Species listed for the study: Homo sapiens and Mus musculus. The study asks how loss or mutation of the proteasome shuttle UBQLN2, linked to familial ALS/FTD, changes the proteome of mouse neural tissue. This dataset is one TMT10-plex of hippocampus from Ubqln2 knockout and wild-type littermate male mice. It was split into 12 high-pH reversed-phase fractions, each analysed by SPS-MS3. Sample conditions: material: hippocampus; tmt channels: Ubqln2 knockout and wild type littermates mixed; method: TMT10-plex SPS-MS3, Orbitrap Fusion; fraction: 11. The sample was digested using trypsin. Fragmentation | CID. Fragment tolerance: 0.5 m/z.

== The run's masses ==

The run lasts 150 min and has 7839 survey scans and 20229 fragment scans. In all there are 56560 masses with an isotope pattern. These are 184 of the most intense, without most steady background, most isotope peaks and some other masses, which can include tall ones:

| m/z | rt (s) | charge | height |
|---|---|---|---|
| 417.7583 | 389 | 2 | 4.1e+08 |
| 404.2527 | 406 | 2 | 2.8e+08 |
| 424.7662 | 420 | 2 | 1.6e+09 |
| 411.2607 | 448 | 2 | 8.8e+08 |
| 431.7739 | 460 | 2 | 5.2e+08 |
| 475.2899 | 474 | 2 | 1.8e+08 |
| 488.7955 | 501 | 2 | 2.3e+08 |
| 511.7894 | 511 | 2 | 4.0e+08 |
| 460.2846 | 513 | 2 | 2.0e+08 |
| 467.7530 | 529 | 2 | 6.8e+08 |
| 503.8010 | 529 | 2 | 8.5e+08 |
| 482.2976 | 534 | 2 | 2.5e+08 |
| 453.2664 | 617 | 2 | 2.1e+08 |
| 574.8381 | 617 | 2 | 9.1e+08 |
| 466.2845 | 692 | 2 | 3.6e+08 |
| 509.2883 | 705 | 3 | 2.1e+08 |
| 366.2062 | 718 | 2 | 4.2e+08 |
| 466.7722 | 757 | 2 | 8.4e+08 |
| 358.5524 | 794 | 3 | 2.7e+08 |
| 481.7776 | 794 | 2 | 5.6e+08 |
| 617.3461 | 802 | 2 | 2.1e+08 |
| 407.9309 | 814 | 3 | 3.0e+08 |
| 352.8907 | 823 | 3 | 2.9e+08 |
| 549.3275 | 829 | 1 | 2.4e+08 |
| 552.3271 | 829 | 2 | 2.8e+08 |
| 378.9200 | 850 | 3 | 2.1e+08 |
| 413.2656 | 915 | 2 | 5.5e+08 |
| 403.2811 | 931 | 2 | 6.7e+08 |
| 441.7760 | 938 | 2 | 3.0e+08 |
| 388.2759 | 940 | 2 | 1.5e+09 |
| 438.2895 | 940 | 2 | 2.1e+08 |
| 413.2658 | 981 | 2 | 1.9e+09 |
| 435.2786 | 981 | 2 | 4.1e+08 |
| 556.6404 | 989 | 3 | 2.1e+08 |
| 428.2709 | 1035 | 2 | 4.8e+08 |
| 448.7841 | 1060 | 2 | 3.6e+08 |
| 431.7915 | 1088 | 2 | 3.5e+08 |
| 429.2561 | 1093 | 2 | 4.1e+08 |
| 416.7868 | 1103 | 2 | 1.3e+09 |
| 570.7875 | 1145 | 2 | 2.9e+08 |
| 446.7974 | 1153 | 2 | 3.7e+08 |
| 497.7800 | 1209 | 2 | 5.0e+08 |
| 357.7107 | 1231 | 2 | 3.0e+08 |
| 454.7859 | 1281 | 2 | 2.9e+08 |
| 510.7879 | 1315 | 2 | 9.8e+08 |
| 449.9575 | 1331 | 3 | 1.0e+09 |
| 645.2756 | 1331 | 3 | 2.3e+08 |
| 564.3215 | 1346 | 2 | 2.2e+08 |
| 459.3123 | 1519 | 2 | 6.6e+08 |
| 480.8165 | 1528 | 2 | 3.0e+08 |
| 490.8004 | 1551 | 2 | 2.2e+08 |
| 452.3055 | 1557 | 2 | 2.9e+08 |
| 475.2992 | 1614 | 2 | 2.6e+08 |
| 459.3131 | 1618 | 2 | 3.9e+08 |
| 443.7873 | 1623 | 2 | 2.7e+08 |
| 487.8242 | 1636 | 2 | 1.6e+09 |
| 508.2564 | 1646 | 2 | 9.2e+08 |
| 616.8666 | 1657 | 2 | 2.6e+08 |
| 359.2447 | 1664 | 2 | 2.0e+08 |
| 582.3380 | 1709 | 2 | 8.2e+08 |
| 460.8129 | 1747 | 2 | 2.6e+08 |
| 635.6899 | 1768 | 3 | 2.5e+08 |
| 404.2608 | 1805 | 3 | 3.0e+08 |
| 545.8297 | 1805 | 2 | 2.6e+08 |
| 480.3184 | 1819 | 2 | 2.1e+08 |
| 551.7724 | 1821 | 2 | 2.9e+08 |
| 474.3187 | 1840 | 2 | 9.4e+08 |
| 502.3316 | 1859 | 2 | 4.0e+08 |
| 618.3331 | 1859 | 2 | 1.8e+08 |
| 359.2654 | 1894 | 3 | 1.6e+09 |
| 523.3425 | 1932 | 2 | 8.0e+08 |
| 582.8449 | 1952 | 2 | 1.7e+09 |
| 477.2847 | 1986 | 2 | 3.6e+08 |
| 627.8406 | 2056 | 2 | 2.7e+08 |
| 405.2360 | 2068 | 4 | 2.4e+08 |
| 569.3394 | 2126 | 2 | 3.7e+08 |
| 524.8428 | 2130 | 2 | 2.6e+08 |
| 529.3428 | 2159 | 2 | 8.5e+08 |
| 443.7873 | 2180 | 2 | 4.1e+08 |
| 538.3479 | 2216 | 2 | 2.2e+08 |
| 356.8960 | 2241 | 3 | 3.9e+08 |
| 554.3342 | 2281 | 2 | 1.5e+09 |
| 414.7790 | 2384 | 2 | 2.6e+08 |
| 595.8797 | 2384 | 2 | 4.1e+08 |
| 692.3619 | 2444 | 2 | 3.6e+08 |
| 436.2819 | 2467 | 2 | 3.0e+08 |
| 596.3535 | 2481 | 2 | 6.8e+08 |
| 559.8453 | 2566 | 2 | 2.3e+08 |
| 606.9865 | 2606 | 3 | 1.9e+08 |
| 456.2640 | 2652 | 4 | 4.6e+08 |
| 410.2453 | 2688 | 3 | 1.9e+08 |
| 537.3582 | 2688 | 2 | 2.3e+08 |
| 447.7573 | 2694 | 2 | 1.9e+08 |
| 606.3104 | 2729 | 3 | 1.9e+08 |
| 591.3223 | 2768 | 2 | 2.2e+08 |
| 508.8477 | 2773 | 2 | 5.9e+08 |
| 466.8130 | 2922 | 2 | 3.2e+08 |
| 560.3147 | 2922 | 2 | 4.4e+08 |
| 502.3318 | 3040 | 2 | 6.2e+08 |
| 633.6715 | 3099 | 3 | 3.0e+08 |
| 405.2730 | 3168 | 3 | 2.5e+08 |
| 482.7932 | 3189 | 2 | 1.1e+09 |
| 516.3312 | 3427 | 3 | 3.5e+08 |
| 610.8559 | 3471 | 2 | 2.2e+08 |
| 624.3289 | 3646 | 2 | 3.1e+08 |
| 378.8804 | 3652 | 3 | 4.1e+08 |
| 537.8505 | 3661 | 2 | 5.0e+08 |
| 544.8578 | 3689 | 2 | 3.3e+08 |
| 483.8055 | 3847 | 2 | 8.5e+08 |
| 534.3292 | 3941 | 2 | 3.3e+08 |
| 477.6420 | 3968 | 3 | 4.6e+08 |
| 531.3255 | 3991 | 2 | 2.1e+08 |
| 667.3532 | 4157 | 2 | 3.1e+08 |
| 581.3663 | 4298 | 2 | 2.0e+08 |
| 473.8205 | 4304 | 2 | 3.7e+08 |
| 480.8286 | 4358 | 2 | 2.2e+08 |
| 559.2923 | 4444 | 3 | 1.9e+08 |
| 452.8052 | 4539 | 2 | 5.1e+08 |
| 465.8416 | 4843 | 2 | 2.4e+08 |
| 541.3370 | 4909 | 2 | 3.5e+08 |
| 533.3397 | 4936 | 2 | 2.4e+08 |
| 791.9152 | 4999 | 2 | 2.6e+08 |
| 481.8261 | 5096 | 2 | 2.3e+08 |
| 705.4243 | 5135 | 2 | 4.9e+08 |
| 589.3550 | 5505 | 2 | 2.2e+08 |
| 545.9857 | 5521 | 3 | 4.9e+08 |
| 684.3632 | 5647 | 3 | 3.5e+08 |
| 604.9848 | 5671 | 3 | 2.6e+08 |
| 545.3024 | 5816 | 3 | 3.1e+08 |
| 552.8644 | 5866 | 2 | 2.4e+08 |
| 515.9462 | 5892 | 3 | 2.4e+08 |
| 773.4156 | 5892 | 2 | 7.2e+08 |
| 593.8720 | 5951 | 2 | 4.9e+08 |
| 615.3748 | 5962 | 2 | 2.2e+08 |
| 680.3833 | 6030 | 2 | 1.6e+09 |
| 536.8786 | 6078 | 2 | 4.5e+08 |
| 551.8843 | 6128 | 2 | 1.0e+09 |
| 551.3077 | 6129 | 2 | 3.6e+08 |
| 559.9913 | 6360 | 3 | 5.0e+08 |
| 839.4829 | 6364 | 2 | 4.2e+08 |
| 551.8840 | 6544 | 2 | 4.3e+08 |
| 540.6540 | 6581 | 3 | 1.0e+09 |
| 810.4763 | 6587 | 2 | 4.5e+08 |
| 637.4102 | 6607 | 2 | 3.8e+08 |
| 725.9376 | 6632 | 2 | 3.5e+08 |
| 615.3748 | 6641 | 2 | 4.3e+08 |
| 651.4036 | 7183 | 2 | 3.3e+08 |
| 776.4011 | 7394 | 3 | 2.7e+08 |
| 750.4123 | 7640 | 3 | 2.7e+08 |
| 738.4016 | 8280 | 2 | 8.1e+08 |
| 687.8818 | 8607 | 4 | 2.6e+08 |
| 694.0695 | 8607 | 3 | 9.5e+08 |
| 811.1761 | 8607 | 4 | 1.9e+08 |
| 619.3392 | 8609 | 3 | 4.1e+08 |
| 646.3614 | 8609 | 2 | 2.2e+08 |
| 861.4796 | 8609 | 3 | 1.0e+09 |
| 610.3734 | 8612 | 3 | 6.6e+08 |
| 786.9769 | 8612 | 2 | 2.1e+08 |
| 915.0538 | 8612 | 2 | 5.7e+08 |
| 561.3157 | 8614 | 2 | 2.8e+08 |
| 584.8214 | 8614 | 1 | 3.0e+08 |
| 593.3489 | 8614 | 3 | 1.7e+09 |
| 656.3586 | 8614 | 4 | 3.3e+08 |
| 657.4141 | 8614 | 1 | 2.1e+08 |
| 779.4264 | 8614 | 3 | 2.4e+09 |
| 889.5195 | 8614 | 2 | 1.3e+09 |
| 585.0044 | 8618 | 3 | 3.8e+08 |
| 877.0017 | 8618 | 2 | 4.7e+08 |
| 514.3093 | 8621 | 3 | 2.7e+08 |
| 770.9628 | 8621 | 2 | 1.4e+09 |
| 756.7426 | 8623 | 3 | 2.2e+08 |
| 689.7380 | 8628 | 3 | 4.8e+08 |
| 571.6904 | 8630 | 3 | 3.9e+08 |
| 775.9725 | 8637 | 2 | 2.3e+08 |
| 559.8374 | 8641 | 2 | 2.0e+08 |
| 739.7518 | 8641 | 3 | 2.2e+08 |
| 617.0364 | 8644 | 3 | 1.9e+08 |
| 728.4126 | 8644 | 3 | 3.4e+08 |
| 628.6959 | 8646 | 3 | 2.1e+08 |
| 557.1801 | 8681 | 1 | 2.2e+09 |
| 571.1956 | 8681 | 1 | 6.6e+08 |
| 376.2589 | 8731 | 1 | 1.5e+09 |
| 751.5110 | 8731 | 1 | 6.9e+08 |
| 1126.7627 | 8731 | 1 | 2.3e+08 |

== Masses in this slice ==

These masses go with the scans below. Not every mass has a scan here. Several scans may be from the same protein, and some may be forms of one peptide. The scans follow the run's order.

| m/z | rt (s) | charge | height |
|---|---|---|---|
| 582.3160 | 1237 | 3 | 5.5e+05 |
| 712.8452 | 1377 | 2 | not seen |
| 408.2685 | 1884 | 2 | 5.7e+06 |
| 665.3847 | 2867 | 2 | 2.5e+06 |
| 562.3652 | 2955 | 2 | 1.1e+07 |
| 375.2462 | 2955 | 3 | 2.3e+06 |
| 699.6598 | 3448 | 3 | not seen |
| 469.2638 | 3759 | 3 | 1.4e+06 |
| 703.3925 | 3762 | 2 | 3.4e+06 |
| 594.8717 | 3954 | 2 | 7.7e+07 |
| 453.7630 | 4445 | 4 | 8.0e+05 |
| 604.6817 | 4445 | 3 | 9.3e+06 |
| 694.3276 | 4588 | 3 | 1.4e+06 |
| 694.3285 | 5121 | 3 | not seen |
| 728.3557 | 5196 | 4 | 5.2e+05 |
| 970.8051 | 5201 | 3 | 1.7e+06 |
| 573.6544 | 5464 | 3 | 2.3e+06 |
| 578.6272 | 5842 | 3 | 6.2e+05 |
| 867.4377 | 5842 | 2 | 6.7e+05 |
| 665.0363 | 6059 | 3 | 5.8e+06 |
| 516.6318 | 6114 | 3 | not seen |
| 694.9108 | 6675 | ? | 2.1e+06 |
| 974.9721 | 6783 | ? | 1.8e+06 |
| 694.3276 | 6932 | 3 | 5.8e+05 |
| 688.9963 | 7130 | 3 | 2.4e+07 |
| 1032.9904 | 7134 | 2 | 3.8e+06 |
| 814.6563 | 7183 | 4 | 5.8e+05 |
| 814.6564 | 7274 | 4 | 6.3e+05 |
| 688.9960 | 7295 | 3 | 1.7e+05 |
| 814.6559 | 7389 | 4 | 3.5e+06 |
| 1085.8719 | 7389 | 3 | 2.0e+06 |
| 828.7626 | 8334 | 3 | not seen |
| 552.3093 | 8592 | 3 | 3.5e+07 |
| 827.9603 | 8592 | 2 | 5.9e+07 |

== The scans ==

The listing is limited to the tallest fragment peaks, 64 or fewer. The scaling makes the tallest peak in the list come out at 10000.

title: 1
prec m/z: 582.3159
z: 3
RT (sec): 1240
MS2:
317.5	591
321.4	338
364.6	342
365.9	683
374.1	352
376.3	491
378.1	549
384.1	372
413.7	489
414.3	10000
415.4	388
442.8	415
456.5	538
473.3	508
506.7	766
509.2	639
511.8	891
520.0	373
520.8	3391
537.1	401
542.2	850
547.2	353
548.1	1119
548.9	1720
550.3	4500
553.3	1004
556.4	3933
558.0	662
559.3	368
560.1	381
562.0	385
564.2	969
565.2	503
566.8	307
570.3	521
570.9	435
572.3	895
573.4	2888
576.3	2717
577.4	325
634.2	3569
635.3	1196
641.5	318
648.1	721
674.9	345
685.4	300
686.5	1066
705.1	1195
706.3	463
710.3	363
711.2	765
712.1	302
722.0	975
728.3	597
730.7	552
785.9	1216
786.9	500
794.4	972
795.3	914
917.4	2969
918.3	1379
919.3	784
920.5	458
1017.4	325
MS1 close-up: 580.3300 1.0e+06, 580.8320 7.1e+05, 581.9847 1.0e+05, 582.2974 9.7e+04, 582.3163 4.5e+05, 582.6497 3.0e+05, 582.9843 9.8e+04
Labelled peaks: {"374.1": "y3", "537.1": "y4", "634.2": "y5", "1017.4": "y9", "509.2": "y9(2+)", "473.3": "b2", "570.3": "b3", "641.5": "b4", "728.3": "b5", "520.8": "b8(2+)", "556.4": "b9(2+)", "686.5": "b11(2+)", "722.0": "b12(2+)", "785.9": "b13(2+)", "511.8": "b8-H2O(2+)", "635.3": "y5 iso1"}
Peptide call: [TMT6plex]-RSPASPSQAPYAQR
Estimated confidence: 0.99
From: Cytoplasmic polyadenylation element-binding protein 3 (Cpeb3, Q7TN99)

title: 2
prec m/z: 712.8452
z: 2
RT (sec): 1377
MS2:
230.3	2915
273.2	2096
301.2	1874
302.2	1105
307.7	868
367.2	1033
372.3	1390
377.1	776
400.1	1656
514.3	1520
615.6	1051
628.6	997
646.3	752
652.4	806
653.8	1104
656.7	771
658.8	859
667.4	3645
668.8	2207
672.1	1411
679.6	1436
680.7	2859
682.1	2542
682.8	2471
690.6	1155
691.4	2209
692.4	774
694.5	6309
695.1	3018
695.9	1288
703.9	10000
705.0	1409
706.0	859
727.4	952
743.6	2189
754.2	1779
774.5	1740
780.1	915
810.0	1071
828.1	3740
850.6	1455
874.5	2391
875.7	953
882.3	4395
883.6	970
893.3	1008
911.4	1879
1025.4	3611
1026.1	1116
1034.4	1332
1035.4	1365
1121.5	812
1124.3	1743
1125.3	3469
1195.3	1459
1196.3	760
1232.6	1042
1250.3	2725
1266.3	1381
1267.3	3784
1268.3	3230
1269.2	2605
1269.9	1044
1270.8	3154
Labelled peaks: {"682.1": "y5", "911.4": "y7", "1025.4": "y8", "301.2": "b1", "514.3": "b3", "874.5": "b6", "1034.4": "b7", "1121.5": "b8", "893.3": "y7-H2O", "1232.6": "b9-H2O", "273.2": "a1", "372.3": "a2", "703.9": "parent-H2O(2+)", "875.7": "b6 iso1"}
Peptide call: [TMT6plex]-AVNTQMC[Carbamidomethyl]SER
Estimated confidence: 0.99
From: Centrosomal protein of 131 kDa (Cep131, Q62036)

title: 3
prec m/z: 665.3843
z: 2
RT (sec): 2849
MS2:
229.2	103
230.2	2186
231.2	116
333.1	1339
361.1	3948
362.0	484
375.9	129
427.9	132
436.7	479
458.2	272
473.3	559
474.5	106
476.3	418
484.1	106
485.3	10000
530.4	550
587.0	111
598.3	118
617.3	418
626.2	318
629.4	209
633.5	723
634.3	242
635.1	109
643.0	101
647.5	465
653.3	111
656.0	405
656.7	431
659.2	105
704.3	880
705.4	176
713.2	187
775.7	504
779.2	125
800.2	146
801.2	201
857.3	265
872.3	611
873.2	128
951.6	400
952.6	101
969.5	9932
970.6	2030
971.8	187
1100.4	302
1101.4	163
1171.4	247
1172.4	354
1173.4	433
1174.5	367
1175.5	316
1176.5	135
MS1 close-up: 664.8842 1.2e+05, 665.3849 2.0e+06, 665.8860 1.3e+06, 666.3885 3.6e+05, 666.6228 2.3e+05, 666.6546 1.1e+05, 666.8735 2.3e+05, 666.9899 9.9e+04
Labelled peaks: {"473.3": "y2", "530.4": "y3", "617.3": "y4", "704.3": "y5", "872.3": "y7", "436.7": "y7(2+)", "969.5": "y8", "485.3": "y8(2+)", "361.1": "b1", "458.2": "b2", "626.2": "b4", "857.3": "b7", "951.6": "y8-H2O", "333.1": "a1", "362.0": "b1 iso1", "474.5": "y2 iso1", "705.4": "y5 iso1", "873.2": "y7 iso1", "952.6": "y8-H2O iso1", "970.6": "y8 iso1"}
Peptide call: [TMT6plex]-MPPASSGPK[TMT6plex]
Estimated confidence: 0.99
From: Protein piccolo (Pclo, Q9QYX7)

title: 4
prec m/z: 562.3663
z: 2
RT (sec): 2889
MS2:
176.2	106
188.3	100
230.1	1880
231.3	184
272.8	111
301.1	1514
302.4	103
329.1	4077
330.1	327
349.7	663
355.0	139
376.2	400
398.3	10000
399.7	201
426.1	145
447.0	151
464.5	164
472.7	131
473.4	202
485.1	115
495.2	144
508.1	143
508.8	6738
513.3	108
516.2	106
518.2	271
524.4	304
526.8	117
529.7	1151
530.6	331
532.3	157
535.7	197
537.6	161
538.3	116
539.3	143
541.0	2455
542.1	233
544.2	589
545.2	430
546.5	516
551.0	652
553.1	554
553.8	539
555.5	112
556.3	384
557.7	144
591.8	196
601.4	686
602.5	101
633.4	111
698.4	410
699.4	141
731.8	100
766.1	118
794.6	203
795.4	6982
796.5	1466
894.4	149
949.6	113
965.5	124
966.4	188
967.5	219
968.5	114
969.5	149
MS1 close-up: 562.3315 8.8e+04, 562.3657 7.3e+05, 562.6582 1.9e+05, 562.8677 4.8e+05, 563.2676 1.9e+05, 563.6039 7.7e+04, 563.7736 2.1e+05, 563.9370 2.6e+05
Labelled peaks: {"376.2": "y1", "544.2": "y3", "601.4": "y4", "698.4": "y5", "349.7": "y5(2+)", "795.4": "y6", "329.1": "b1", "398.3": "a2", "301.1": "a1 or y4(2+)", "602.5": "y4 iso1", "699.4": "y5 iso1", "796.5": "y6 iso1"}
Peptide call: [TMT6plex]-VPPGPAK[TMT6plex]
Estimated confidence: 0.98
From: Protein piccolo (Pclo, Q9QYX7)

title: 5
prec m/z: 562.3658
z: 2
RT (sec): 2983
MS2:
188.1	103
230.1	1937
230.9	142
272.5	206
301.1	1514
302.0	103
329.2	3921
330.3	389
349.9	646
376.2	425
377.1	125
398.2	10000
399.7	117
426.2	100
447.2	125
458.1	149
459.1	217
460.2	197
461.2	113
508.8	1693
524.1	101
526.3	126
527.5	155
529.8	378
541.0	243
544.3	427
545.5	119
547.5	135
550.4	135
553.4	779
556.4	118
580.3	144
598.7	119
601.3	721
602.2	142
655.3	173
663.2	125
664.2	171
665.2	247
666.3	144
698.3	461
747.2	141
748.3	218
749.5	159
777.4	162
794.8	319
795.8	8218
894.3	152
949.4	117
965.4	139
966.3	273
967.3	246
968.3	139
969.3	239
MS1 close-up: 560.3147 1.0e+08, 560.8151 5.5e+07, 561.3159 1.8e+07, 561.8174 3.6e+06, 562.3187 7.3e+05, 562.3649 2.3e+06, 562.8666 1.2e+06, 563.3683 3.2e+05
The same precursor as scan 4, but 2 min later. The peaks in common include that scan's b1, y1, y3, y4, y5 and y5(2+).
Labelled peaks: {"376.2": "y1", "544.3": "y3", "601.3": "y4", "698.3": "y5", "349.9": "y5(2+)", "329.2": "b1", "748.3": "b6", "301.1": "a1", "398.2": "a2", "553.4": "parent-H2O(2+)", "377.1": "y1 iso1", "602.2": "y4 iso1"}
Peptide call: [TMT6plex]-VPPGPAK[TMT6plex]
Estimated confidence: 0.99
From: Protein piccolo (Pclo, Q9QYX7)

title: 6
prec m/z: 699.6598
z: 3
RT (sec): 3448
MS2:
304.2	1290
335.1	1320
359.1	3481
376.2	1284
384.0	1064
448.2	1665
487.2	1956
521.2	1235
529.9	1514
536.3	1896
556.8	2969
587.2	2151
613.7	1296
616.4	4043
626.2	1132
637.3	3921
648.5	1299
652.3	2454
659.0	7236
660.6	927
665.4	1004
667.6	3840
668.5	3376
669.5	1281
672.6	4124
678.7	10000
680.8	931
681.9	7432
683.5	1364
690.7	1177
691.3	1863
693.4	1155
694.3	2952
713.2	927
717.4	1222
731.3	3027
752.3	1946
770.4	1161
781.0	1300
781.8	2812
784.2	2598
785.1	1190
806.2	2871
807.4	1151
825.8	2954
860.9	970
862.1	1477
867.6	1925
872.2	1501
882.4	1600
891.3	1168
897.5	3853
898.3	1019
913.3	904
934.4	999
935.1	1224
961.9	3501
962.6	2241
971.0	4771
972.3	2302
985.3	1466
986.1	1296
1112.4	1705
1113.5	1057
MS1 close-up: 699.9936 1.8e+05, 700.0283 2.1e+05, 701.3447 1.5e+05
Labelled peaks: {"335.1": "y2", "448.2": "y3", "652.3": "y5", "626.2": "b4", "521.2": "b8(2+)", "659.0": "b10(2+)", "961.9": "b15(2+)"}
Peptide call: [TMT6plex]-GPELSAQEQM[Oxidation]EGM[Oxidation]LC[Carbamidomethyl]R
Estimated confidence: 0.90
From: Spectrin beta chain (Sptbn2, Q68FG2)

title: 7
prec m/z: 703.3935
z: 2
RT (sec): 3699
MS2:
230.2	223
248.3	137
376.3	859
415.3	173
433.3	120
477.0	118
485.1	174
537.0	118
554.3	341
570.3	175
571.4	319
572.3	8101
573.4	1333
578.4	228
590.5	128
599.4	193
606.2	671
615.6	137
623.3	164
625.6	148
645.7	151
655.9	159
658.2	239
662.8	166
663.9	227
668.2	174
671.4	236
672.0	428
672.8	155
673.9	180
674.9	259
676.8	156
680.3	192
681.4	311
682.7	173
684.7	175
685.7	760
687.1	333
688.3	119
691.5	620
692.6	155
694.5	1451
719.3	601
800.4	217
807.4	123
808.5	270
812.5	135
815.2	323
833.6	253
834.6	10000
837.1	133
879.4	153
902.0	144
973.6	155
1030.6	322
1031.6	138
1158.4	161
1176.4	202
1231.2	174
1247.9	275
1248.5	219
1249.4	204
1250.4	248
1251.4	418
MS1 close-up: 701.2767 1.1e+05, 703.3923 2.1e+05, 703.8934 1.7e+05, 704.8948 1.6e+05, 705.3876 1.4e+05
Labelled peaks: {"376.3": "y1", "572.3": "y3", "800.4": "y5", "606.2": "b3", "719.3": "b4", "834.6": "b5", "1030.6": "b7", "554.3": "y3-H2O", "578.4": "a3", "691.5": "a4", "694.5": "parent-H2O(2+)", "573.4": "y3 iso1", "1031.6": "b7 iso1"}
Peptide call: [TMT6plex]-SC[Carbamidomethyl]EIDPVK[TMT6plex]
Estimated confidence: 0.98
From: Ras GTPase-activating protein 3 (Rasa3, Q60790) (or a close relative)

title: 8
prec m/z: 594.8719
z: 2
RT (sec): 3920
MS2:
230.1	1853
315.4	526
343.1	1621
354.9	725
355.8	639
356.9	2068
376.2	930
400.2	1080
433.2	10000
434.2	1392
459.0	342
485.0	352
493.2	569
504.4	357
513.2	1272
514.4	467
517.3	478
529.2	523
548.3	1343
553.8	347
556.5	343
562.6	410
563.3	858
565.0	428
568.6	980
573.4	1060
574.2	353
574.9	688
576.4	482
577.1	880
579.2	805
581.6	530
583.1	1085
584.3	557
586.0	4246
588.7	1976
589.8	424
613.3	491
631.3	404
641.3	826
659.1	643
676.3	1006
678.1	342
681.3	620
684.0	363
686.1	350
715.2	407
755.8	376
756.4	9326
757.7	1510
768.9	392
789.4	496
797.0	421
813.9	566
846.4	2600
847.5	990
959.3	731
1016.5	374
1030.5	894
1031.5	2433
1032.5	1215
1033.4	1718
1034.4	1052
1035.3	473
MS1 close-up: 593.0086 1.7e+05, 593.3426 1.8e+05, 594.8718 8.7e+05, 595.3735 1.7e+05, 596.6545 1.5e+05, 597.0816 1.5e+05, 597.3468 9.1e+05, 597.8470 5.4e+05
Labelled peaks: {"376.2": "y1", "433.2": "y2", "548.3": "y3", "676.3": "y4", "789.4": "y5", "846.4": "y6", "343.1": "b1", "400.2": "b2", "513.2": "b3", "641.3": "b4", "756.4": "b5", "586.0": "parent-H2O(2+)", "434.2": "y2 iso1", "847.5": "y6 iso1"}
Peptide call: [TMT6plex]-LGLQDGK[TMT6plex]
Estimated confidence: 0.99
From: Spectrin beta chain (Sptbn2, Q68FG2)

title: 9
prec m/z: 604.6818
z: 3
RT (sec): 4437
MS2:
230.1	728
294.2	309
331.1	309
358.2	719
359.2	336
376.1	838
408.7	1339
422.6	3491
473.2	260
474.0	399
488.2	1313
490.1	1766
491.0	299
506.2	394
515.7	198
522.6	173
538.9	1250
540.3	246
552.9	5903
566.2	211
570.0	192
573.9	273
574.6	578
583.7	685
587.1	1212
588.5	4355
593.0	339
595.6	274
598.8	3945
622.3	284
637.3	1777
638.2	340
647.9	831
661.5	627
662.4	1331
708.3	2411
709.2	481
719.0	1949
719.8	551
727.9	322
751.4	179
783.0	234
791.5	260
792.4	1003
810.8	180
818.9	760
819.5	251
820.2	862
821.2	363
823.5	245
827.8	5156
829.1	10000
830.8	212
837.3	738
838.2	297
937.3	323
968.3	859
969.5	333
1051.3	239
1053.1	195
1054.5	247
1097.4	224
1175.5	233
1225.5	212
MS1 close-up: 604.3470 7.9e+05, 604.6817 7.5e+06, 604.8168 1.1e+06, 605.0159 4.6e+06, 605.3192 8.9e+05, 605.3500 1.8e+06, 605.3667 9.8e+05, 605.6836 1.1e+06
Labelled peaks: {"376.1": "y1", "490.1": "y2", "637.3": "y3", "708.3": "y4", "837.3": "y5", "968.3": "y6", "1097.4": "y7", "1225.5": "y8", "294.2": "b1(2+)", "422.6": "b3(2+)", "488.2": "b4(2+)", "552.9": "b5(2+)", "1175.5": "b6", "588.5": "b6(2+)", "719.0": "b8(2+)", "473.2": "y2-NH3", "820.2": "y5-NH3", "598.8": "parent-H2O(3+)", "491.0": "y2 iso1", "638.2": "y3 iso1", "709.2": "y4 iso1", "821.2": "y5-NH3 iso1", "838.2": "y5 iso1", "969.5": "y6 iso1"}
Peptide call: [TMT6plex]-K[TMT6plex]QEMEAFNK[TMT6plex]
Estimated confidence: 0.99
From: Spectrin beta chain (Sptbn2, Q68FG2)

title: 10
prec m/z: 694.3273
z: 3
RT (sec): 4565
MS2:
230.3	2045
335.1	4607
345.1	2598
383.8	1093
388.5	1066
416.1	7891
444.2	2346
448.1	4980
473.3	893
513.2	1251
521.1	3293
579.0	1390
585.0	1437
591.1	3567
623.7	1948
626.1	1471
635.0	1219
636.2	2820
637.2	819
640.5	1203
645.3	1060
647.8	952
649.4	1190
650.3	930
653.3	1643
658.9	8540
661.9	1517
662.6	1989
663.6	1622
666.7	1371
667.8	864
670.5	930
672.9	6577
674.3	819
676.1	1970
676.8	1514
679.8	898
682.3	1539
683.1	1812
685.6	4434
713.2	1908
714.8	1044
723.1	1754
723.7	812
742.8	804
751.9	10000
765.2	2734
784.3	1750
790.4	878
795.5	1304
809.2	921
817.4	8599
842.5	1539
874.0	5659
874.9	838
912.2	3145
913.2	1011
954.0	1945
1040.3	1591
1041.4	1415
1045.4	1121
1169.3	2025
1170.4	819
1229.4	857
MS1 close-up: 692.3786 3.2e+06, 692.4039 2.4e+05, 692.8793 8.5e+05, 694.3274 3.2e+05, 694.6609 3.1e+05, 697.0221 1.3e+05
Relative to scan 6, this peptide measures about 16.00 Da lighter. Shared peaks include scan 6's b10(2+), y2 and y3. Moved by the same mass, divided by the ion's charge: that scan's b15(2+) to 954.0, y5 to 636.2.
Labelled peaks: {"335.1": "y2", "448.1": "y3", "579.0": "y4", "636.2": "y5", "765.2": "y6", "912.2": "y7", "1040.3": "y8", "1169.3": "y9", "649.4": "y10(2+)", "513.2": "b3", "713.2": "b5", "784.3": "b6", "658.9": "b10(2+)", "723.7": "b11(2+)", "751.9": "b12(2+)", "817.4": "b13(2+)", "874.0": "b14(2+)", "954.0": "b15(2+)", "742.8": "b12-H2O(2+)", "521.1": "b8(2+) or y8(2+)", "585.0": "y9(2+) or b9(2+)", "637.2": "y5 iso1", "913.2": "y7 iso1", "1170.4": "y9 iso1"}
Peptide call: [TMT6plex]-GPELSAQEQM[Oxidation]EGMLC[Carbamidomethyl]R
Estimated confidence: 0.99
From: Spectrin beta chain (Sptbn2, Q68FG2)

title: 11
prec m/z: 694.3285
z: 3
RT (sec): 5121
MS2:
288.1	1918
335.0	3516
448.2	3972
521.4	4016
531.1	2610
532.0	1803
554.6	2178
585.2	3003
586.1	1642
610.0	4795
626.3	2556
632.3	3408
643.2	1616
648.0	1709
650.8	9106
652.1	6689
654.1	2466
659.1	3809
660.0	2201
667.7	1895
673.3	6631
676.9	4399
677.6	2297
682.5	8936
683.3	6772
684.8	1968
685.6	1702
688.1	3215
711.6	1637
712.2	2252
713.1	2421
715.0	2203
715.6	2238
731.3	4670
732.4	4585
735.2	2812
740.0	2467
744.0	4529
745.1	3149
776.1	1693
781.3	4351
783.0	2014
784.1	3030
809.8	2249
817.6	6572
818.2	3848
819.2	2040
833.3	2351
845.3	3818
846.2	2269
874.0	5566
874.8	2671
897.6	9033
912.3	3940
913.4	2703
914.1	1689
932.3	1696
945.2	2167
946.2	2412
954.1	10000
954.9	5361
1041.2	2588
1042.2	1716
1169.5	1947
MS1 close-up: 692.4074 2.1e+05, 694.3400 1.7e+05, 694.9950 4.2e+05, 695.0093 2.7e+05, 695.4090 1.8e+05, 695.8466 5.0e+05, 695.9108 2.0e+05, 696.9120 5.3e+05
Same precursor as scan 10, but 9 min later. A modification may sit on another residue here, which would move the fragments between the two sites. The peaks in common include that scan's b5, b13(2+), b14(2+), b15(2+), y2, y3 and y7.
Labelled peaks: {"335.0": "y2", "448.2": "y3", "652.1": "y5", "781.3": "y6", "912.3": "y7", "684.8": "y11(2+)", "897.6": "y15(2+)", "626.3": "b4", "713.1": "b5", "521.4": "b8(2+)", "650.8": "b10(2+)", "715.6": "b11(2+)", "744.0": "b12(2+)", "817.6": "b13(2+)", "874.0": "b14(2+)", "954.1": "b15(2+)", "585.2": "y9(2+) or b9(2+)", "1169.5": "b9 or y9", "913.4": "y7 iso1"}
Peptide call: [TMT6plex]-GPELSAQEQMEGM[Oxidation]LC[Carbamidomethyl]R
Estimated confidence: 0.99
From: Spectrin beta chain (Sptbn2, Q68FG2)

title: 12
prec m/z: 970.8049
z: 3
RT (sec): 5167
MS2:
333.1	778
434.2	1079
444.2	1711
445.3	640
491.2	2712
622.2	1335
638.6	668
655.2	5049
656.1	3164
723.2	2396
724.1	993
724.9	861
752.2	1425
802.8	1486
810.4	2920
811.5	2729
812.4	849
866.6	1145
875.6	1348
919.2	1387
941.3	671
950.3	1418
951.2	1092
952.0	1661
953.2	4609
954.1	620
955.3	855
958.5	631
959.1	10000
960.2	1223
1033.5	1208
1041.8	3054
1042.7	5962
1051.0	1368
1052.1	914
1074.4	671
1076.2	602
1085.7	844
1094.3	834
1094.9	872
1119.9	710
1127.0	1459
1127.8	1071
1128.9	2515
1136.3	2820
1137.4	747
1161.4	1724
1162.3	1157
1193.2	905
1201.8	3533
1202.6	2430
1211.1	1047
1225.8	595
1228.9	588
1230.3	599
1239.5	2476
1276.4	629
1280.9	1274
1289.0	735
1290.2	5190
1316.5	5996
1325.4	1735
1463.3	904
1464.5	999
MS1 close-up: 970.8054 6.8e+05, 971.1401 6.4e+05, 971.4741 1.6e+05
Labelled peaks: {"333.1": "y3", "434.2": "y4", "491.2": "y5", "622.2": "y6", "723.2": "y7", "810.4": "y8", "1074.4": "y10", "1161.4": "y11", "1128.9": "y22(2+)", "444.2": "b2", "655.2": "b4", "875.6": "b15(2+)", "919.2": "b16(2+)", "1051.0": "b18(2+)", "1094.9": "b19(2+)", "1239.5": "b22(2+)", "1325.4": "b24(2+)", "955.3": "y9-H2O", "1041.8": "b18-H2O(2+)", "1201.8": "b21-H2O(2+)", "445.3": "b2 iso1", "724.1": "y7 iso1", "1162.3": "y11 iso1"}
Peptide call: [TMT6plex]-TLPNPPPEEASTGTQSTYSTMGTASR
Estimated confidence: 0.99
From: Protein piccolo (Pclo, Q9QYX7)

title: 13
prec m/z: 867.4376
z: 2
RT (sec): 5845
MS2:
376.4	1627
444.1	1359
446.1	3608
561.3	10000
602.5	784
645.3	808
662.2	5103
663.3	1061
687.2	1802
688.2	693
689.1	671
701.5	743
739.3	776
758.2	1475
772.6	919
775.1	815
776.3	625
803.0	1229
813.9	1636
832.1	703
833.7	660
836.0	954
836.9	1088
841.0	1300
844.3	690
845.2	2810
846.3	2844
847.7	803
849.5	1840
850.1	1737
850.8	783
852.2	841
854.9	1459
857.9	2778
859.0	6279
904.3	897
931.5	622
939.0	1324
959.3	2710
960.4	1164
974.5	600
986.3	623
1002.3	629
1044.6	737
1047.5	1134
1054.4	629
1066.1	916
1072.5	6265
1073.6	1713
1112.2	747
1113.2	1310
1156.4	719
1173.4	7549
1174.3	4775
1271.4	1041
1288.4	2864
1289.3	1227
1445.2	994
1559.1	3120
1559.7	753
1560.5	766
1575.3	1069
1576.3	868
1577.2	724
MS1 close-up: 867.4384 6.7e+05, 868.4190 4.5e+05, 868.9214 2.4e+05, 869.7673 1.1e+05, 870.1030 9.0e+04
Labelled peaks: {"662.2": "y5", "775.1": "y6", "1002.3": "y8", "1173.4": "y10", "1288.4": "y11", "446.1": "b2", "561.3": "b3", "846.3": "b6", "959.3": "b7", "1072.5": "b8", "1559.7": "b12", "758.2": "y6-NH3", "1156.4": "y10-NH3", "1271.4": "y11-NH3", "1054.4": "b8-H2O", "1044.6": "a8", "663.3": "y5 iso1", "960.4": "b7 iso1", "1073.6": "b8 iso1", "1174.3": "y10 iso1", "1289.3": "y11 iso1"}
Peptide call: [TMT6plex]-TDN[Deamidated]GNNLLPFQDR
Estimated confidence: 0.99
From: Cytoplasmic polyadenylation element-binding protein 3 (Cpeb3, Q7TN99)

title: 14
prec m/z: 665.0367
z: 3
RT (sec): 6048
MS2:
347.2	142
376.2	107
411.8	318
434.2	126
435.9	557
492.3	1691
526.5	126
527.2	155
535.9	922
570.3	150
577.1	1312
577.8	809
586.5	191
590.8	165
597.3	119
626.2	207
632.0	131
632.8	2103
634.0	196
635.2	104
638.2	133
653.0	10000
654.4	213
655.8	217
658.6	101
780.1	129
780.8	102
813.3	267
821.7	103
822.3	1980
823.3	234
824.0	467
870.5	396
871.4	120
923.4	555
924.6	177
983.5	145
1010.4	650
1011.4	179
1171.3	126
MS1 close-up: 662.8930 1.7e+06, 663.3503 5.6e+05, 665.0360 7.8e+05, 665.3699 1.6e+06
Labelled peaks: {"822.3": "y7", "411.8": "y7(2+)", "923.4": "y8", "1010.4": "y9", "813.3": "b6", "870.5": "b7", "435.9": "b7(2+)", "492.3": "b8(2+)", "535.9": "b9(2+)", "824.0": "b14(2+)", "577.1": "b10-H2O(2+)", "823.3": "y7 iso1", "871.4": "b7 iso1", "924.6": "y8 iso1", "1011.4": "y9 iso1"}
Peptide call: [TMT6plex]-QVISGVGISTPQYSTAR
Estimated confidence: 0.99
From: Protein piccolo (Pclo, Q9QYX7)

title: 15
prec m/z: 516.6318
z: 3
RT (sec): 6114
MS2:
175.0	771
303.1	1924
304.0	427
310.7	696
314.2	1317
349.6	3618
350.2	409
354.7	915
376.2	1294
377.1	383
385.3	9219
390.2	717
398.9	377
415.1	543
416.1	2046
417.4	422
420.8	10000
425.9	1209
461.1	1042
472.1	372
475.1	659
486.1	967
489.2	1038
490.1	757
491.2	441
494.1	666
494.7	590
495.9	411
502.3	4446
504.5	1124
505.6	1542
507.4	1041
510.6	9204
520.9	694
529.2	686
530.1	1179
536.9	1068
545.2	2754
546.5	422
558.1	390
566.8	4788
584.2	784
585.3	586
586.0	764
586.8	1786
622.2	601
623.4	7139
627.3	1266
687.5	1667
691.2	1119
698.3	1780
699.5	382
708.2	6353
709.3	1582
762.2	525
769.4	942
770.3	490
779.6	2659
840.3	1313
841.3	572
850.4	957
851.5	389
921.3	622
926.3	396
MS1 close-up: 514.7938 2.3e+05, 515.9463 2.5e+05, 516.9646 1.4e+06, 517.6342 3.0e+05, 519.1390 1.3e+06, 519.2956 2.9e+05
Labelled peaks: {"175.0": "y1", "303.1": "y2", "416.1": "y3", "545.2": "y4", "708.2": "y5", "354.7": "y5(2+)", "390.2": "y6(2+)", "850.4": "y7", "425.9": "y7(2+)", "921.3": "y8", "461.1": "y8(2+)", "415.1": "b2", "627.3": "b4", "314.2": "b4(2+)", "698.3": "b5", "349.6": "b5(2+)", "769.4": "b6", "385.3": "b6(2+)", "840.3": "b7", "420.8": "b7(2+)", "502.3": "b8(2+)", "566.8": "b9(2+)", "623.4": "b10(2+)", "687.5": "b11(2+)", "691.2": "y5-NH3", "376.2": "b6-H2O(2+)", "510.6": "parent-H2O(3+)", "699.5": "b5 iso1", "709.3": "y5 iso1", "770.3": "b6 iso1", "841.3": "b7 iso1", "851.5": "y7 iso1"}
Peptide call: [TMT6plex]-GQVLAAAYELQR
Estimated confidence: 0.99
From: Spectrin beta chain (Sptbn2, Q68FG2)

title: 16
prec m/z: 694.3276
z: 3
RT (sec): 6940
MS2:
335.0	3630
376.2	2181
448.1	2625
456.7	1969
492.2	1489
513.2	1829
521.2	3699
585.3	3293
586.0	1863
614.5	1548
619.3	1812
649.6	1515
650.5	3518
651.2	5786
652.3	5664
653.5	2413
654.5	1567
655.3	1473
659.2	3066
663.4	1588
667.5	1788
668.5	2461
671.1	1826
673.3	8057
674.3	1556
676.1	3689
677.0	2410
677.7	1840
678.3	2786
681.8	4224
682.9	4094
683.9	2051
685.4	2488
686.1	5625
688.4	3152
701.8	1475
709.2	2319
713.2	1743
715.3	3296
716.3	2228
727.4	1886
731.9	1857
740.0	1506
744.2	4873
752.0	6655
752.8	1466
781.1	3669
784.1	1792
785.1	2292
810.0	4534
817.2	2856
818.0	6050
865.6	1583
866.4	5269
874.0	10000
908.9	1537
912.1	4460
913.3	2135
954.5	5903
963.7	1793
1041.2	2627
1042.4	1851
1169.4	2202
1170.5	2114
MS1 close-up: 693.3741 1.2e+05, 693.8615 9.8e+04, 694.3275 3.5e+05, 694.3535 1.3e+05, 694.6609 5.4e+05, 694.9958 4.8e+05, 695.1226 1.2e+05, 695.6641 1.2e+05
The same precursor as scan 10, but 40 min later. A modification may sit on another residue here, which would move the fragments between the two sites. The peaks in common include that scan's b5, b6, b13(2+), b14(2+), y2, y3, y7 and y10(2+).
Labelled peaks: {"335.0": "y2", "448.1": "y3", "781.1": "y6", "912.1": "y7", "649.6": "y10(2+)", "785.1": "y13(2+)", "513.2": "b3", "713.2": "b5", "784.1": "b6", "1041.2": "b8", "521.2": "b8(2+)", "651.2": "b10(2+)", "715.3": "b11(2+)", "744.2": "b12(2+)", "817.2": "b13(2+)", "874.0": "b14(2+)", "456.7": "y7(2+) or b7(2+)", "585.3": "y9(2+) or b9(2+)", "1169.4": "b9 or y9", "688.4": "parent-H2O(3+)", "913.3": "y7 iso1", "1042.4": "b8 iso1"}
Peptide call: [TMT6plex]-GPELSAQEQMEGM[Oxidation]LC[Carbamidomethyl]R
Estimated confidence: 0.99
From: Spectrin beta chain (Sptbn2, Q68FG2)

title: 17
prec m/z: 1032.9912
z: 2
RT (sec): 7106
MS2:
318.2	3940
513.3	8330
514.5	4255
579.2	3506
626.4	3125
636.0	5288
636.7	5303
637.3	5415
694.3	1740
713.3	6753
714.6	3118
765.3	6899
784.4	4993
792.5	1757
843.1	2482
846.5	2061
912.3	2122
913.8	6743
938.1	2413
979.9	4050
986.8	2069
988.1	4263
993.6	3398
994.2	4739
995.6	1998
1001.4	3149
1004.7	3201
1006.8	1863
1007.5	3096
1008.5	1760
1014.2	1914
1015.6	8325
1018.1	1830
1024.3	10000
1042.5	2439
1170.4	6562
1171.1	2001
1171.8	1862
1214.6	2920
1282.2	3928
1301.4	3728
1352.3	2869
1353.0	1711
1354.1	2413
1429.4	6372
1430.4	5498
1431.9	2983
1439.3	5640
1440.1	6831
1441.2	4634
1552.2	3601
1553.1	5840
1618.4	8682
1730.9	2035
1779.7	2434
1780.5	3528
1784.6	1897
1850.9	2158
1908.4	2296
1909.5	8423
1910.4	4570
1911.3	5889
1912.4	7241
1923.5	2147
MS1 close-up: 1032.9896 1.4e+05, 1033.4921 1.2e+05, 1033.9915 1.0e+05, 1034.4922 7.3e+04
Relative to scan 10, the neutral mass is about 15.99 Da lighter. The peaks in common include that scan's b3, b5, b6, y4, y5 and y6.
Labelled peaks: {"579.2": "y4", "636.0": "y5", "765.3": "y6", "1352.3": "y11", "1439.3": "y12", "513.3": "b3", "626.4": "b4", "713.3": "b5", "784.4": "b6", "912.3": "b7", "1730.9": "b14"}
Peptide call: [TMT6plex]-GPELSAQEQMEGMLC[Carbamidomethyl]R
Estimated confidence: 0.99
From: Spectrin beta chain (Sptbn2, Q68FG2)

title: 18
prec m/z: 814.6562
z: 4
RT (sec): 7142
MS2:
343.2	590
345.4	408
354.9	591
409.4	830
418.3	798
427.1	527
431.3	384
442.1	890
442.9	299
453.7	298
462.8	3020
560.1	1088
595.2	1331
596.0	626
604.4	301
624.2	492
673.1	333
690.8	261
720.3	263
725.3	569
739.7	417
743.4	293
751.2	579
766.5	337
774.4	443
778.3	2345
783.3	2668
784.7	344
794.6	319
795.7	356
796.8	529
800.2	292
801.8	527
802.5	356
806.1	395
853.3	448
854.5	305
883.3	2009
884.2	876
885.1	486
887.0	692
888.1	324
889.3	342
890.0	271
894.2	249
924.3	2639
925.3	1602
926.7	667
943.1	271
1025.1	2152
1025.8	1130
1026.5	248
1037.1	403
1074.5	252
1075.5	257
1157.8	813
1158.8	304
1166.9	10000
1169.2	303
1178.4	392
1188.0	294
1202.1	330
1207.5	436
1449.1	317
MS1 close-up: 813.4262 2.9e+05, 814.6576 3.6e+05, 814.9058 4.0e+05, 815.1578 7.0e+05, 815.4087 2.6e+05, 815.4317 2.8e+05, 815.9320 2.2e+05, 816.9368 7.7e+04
Labelled peaks: {"431.3": "y3", "560.1": "y4", "673.1": "y5", "883.3": "y7", "442.1": "y7(2+)", "889.3": "y15(2+)", "1025.1": "y18(2+)", "1074.5": "y19(2+)", "1166.9": "y21(2+)", "1202.1": "y22(2+)", "343.2": "b1", "624.2": "b4", "725.3": "b5", "853.3": "b6", "924.3": "b7", "462.8": "b7(2+)", "1207.5": "b10", "1157.8": "y21-H2O(2+) or y21-NH3(2+)", "854.5": "b6 iso1", "884.2": "y7 iso1", "925.3": "b7 iso1"}
Peptide call: [TMT6plex]-LPPSTQAPSVN[Deamidated]GVC[Carbamidomethyl]TDTDSSQPLLEQQR
Estimated confidence: 0.75
Competing matches: [TMT6plex]-LPPSTQAPSVNGVC[Carbamidomethyl]TDTDSSQ[Deamidated]PLLEQQR, probability 0.05
Same sequence; the site is what is uncertain.
From: Spectrin beta chain (Sptbn2, Q68FG2), if the peptide is right

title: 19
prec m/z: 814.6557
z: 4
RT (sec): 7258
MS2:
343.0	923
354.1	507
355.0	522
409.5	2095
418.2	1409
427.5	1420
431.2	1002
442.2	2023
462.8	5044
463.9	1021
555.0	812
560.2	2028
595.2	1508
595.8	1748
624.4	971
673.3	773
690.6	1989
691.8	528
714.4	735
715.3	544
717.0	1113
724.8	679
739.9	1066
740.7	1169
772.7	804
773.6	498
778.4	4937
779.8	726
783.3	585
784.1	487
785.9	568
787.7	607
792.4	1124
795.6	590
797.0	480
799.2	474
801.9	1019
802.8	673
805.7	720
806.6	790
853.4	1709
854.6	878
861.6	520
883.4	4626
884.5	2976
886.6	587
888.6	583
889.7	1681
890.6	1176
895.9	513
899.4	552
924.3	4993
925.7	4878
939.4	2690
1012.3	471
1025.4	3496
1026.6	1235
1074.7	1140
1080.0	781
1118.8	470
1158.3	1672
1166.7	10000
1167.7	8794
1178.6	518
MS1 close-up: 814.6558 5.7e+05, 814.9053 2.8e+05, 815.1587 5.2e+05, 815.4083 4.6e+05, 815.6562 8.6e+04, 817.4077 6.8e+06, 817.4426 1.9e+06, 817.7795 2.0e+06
Labelled peaks: {"431.2": "y3", "560.2": "y4", "673.3": "y5", "883.4": "y7", "442.2": "y7(2+)", "889.7": "y15(2+)", "939.4": "y16(2+)", "1025.4": "y18(2+)", "1074.7": "y19(2+)", "1166.7": "y21(2+)", "624.4": "b4", "853.4": "b6", "924.3": "b7", "462.8": "b7(2+)", "884.5": "y7 iso1"}
Peptide call: [TMT6plex]-LPPSTQAPSVN[Deamidated]GVC[Carbamidomethyl]TDTDSSQPLLEQQR
Estimated confidence: 0.80
From: Spectrin beta chain (Sptbn2, Q68FG2), if the peptide is right

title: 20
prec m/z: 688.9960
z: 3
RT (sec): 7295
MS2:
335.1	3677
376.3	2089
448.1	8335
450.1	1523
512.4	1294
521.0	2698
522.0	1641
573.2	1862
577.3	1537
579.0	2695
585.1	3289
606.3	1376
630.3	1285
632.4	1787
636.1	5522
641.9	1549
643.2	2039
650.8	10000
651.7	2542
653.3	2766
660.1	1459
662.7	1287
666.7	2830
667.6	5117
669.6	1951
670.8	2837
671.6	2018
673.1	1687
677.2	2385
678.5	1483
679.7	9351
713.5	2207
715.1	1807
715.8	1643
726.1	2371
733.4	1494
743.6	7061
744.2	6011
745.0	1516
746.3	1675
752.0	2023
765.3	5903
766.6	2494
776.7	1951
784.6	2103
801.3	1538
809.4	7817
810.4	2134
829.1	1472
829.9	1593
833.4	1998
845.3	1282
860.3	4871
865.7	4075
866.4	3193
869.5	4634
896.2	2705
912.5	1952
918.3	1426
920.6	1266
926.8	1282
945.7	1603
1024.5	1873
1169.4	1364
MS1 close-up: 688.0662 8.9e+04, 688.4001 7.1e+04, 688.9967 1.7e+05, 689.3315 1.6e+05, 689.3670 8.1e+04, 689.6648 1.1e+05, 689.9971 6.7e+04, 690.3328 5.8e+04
Same neutral mass as scan 17, at another charge, but 3 min later. Recurring here: scan 17's b7, y4, y5 and y6.
Labelled peaks: {"335.1": "y2", "448.1": "y3", "579.0": "y4", "636.1": "y5", "765.3": "y6", "896.2": "y7", "577.3": "y9(2+)", "677.2": "y11(2+)", "776.7": "y13(2+)", "912.5": "b7", "1169.4": "b9", "585.1": "b9(2+)", "650.8": "b10(2+)", "715.1": "b11(2+)", "743.6": "b12(2+)", "809.4": "b13(2+)", "865.7": "b14(2+)", "1024.5": "y8 or b8-NH3"}
Peptide call: [TMT6plex]-GPELSAQEQMEGMLC[Carbamidomethyl]R
Estimated confidence: 0.99
From: Spectrin beta chain (Sptbn2, Q68FG2)

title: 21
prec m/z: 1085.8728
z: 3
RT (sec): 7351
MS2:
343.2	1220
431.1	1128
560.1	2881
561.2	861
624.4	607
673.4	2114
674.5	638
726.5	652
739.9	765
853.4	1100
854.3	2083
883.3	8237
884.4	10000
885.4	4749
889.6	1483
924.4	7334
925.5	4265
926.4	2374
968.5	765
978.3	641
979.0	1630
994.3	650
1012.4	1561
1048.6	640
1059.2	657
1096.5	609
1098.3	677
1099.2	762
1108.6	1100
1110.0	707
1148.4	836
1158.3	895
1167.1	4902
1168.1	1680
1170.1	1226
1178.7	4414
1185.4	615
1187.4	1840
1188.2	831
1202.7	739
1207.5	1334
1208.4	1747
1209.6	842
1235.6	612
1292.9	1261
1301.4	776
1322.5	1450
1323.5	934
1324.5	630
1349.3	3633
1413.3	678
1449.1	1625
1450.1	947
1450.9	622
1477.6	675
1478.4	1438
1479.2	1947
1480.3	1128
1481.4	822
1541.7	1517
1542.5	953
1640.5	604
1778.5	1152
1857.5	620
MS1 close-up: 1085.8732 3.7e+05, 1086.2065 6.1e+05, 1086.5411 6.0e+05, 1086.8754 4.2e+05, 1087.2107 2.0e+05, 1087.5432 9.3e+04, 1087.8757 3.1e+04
Labelled peaks: {"431.1": "y3", "560.1": "y4", "673.4": "y5", "883.3": "y7", "1098.3": "y9", "1185.4": "y10", "889.6": "y15(2+)", "343.2": "b1", "624.4": "b4", "853.4": "b6", "924.4": "b7", "1108.6": "b9", "1207.5": "b10", "1322.5": "b11", "739.9": "b13(2+)", "978.3": "b17(2+)", "1187.4": "b21(2+)", "1235.6": "b22(2+)", "1413.3": "b25(2+)", "1477.6": "b26(2+)", "1541.7": "b27(2+)", "994.3": "y8-NH3", "561.2": "y4 iso1", "674.5": "y5 iso1", "925.5": "b7 iso1", "1323.5": "b11 iso1"}
Peptide call: [TMT6plex]-LPPSTQAPSVN[Deamidated]GVC[Carbamidomethyl]TDTDSSQPLLEQQR
Estimated confidence: 0.90
From: Spectrin beta chain (Sptbn2, Q68FG2)

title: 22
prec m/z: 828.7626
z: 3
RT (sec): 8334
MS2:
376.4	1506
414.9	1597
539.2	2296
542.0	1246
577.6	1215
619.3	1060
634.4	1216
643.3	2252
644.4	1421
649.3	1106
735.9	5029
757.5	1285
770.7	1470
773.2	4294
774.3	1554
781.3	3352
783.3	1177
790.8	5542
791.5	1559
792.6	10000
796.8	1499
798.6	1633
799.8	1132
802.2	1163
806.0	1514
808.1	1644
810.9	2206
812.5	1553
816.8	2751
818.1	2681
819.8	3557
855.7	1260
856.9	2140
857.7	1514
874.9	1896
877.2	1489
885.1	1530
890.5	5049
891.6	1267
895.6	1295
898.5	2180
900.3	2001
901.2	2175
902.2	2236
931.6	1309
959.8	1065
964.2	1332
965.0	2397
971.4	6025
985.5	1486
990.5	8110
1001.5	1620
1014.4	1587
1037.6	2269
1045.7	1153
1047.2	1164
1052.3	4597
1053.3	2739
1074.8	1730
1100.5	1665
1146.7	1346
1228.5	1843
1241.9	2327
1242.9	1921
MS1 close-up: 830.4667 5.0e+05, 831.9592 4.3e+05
Labelled peaks: {"539.2": "y4", "773.2": "y6", "901.2": "y7", "1014.4": "y8", "1001.5": "b8", "1100.5": "b9", "1228.5": "b10", "735.9": "b12(2+)", "792.6": "b13(2+)", "1146.7": "b19-H2O(2+)", "774.3": "y6 iso1"}
Peptide call: [TMT6plex]-QLAN[Deamidated]SLSGVQNQLQSFNSYR
Estimated confidence: 0.50
Competing matches: [TMT6plex]-Q[Deamidated]LANSLSGVQNQLQSFNSYR, probability 0.30
Same sequence; the site is what is uncertain.
From: Spectrin beta chain (Sptbn2, Q68FG2), if the peptide is right

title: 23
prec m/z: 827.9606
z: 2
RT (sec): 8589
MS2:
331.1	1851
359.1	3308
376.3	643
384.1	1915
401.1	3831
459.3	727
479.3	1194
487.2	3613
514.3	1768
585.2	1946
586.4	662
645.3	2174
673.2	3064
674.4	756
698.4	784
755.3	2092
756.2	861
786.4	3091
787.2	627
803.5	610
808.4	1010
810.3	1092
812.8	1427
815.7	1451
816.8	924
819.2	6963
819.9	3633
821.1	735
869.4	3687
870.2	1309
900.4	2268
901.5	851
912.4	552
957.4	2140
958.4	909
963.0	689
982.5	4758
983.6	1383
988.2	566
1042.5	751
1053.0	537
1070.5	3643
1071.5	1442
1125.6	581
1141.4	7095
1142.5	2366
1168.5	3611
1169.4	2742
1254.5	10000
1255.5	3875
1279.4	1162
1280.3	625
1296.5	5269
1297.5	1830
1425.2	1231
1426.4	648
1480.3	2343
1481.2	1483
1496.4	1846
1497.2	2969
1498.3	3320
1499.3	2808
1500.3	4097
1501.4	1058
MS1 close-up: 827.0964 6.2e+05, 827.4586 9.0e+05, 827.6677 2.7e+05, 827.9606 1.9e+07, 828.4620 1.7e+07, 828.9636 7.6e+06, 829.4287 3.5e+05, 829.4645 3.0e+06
Labelled peaks: {"401.1": "y3", "514.3": "y4", "585.2": "y5", "698.4": "y6", "755.3": "y7", "869.4": "y8", "982.5": "y9", "1168.5": "y10", "1296.5": "y11", "359.1": "b1", "487.2": "b2", "673.2": "b3", "786.4": "b4", "900.4": "b5", "957.4": "b6", "1070.5": "b7", "1141.4": "b8", "1254.5": "b9", "384.1": "y3-NH3", "331.1": "a1", "459.3": "a2", "645.3": "a3", "1042.5": "a7", "819.2": "parent-H2O(2+)", "819.9": "parent-NH3(2+)", "674.4": "b3 iso1", "756.2": "y7 iso1", "787.2": "b4 iso1", "870.2": "y8 iso1", "901.5": "b5 iso1", "958.4": "b6 iso1", "983.6": "y9 iso1", "1071.5": "b7 iso1", "1142.5": "b8 iso1", "1169.4": "y10 iso1", "1255.5": "b9 iso1", "1297.5": "y11 iso1"}
Peptide call: [TMT6plex]-EQWLNGLALPER
Estimated confidence: 0.99
From: Spectrin beta chain (Sptbn2, Q68FG2)

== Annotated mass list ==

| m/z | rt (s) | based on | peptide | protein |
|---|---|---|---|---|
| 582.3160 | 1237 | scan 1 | [TMT6plex]-RSPASPSQAPYAQR | Cpeb3 |
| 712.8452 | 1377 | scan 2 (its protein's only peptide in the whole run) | [TMT6plex]-AVNTQMC[Carbamidomethyl]SER | Cep131 (rests on one peptide) |
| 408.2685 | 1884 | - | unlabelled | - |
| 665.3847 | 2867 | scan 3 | [TMT6plex]-MPPASSGPK[TMT6plex] | Pclo |
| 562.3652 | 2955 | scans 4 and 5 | [TMT6plex]-VPPGPAK[TMT6plex] | Pclo |
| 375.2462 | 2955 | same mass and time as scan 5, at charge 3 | [TMT6plex]-VPPGPAK[TMT6plex] | Pclo |
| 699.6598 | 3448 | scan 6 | [TMT6plex]-GPELSAQEQM[Oxidation]EGM[Oxidation]LC[Carbamidomethyl]R | Sptbn2 |
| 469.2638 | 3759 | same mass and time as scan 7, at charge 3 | [TMT6plex]-SC[Carbamidomethyl]EIDPVK[TMT6plex] | Rasa3 (or a close relative) |
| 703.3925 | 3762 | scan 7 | [TMT6plex]-SC[Carbamidomethyl]EIDPVK[TMT6plex] | Rasa3 (or a close relative) |
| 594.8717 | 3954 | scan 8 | [TMT6plex]-LGLQDGK[TMT6plex] | Sptbn2 |
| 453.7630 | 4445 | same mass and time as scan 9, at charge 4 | [TMT6plex]-K[TMT6plex]QEMEAFNK[TMT6plex] | Sptbn2 |
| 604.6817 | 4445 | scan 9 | [TMT6plex]-K[TMT6plex]QEMEAFNK[TMT6plex] | Sptbn2 |
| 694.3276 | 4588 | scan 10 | [TMT6plex]-GPELSAQEQM[Oxidation]EGMLC[Carbamidomethyl]R | Sptbn2 |
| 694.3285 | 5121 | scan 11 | [TMT6plex]-GPELSAQEQMEGM[Oxidation]LC[Carbamidomethyl]R | Sptbn2 |
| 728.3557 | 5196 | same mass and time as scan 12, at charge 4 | [TMT6plex]-TLPNPPPEEASTGTQSTYSTMGTASR | Pclo |
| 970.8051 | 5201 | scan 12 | [TMT6plex]-TLPNPPPEEASTGTQSTYSTMGTASR | Pclo |
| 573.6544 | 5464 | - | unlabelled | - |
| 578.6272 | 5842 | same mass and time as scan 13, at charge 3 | [TMT6plex]-TDN[Deamidated]GNNLLPFQDR | Cpeb3 |
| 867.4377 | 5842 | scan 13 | [TMT6plex]-TDN[Deamidated]GNNLLPFQDR | Cpeb3 |
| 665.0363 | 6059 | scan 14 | [TMT6plex]-QVISGVGISTPQYSTAR | Pclo |
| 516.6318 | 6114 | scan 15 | [TMT6plex]-GQVLAAAYELQR | Sptbn2 |
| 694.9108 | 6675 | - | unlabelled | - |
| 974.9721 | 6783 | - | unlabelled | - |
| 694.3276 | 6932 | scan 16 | [TMT6plex]-GPELSAQEQMEGM[Oxidation]LC[Carbamidomethyl]R | Sptbn2 |
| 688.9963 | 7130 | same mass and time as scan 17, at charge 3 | [TMT6plex]-GPELSAQEQMEGMLC[Carbamidomethyl]R | Sptbn2 |
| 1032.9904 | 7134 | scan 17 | [TMT6plex]-GPELSAQEQMEGMLC[Carbamidomethyl]R | Sptbn2 |
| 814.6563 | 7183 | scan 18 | [TMT6plex]-LPPSTQAPSVN[Deamidated]GVC[Carbamidomethyl]TDTDSSQPLLEQQR (uncertain) | Sptbn2, if the peptide is right |
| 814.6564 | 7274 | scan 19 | [TMT6plex]-LPPSTQAPSVN[Deamidated]GVC[Carbamidomethyl]TDTDSSQPLLEQQR (uncertain) | Sptbn2, if the peptide is right |
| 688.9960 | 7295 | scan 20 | [TMT6plex]-GPELSAQEQMEGMLC[Carbamidomethyl]R | Sptbn2 |
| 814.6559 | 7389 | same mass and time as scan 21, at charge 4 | [TMT6plex]-LPPSTQAPSVN[Deamidated]GVC[Carbamidomethyl]TDTDSSQPLLEQQR | Sptbn2 |
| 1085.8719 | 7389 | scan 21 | [TMT6plex]-LPPSTQAPSVN[Deamidated]GVC[Carbamidomethyl]TDTDSSQPLLEQQR | Sptbn2 |
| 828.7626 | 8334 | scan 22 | [TMT6plex]-QLAN[Deamidated]SLSGVQNQLQSFNSYR (uncertain) | Sptbn2, if the peptide is right |
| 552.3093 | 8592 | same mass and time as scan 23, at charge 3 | [TMT6plex]-EQWLNGLALPER | Sptbn2 |
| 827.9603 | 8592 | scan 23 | [TMT6plex]-EQWLNGLALPER | Sptbn2 |

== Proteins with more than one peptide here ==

- Scans 1 and 13: 2 peptides of Cytoplasmic polyadenylation element-binding protein 3 (Cpeb3, Q7TN99). These scans cover residues 193-206 and 326-338 of its 716 residues.
- Scans 3, 4, 5, 12 and 14: 4 peptides of Protein piccolo (Pclo, Q9QYX7). These scans cover residues 338-344, 1063-1071, 2980-2996 and 3651-3676 of its 5068 residues.
- Scans 6, 8, 9, 10, 11, 15, 16, 17, 20, 21 and 23: 6 peptides of Spectrin beta chain (Sptbn2, Q68FG2). These scans cover residues 872-883, 1794-1805, 2130-2157, 2212-2236 and 2298-2304 of its 2388 residues. Scans 18, 19 and 22 may belong here too.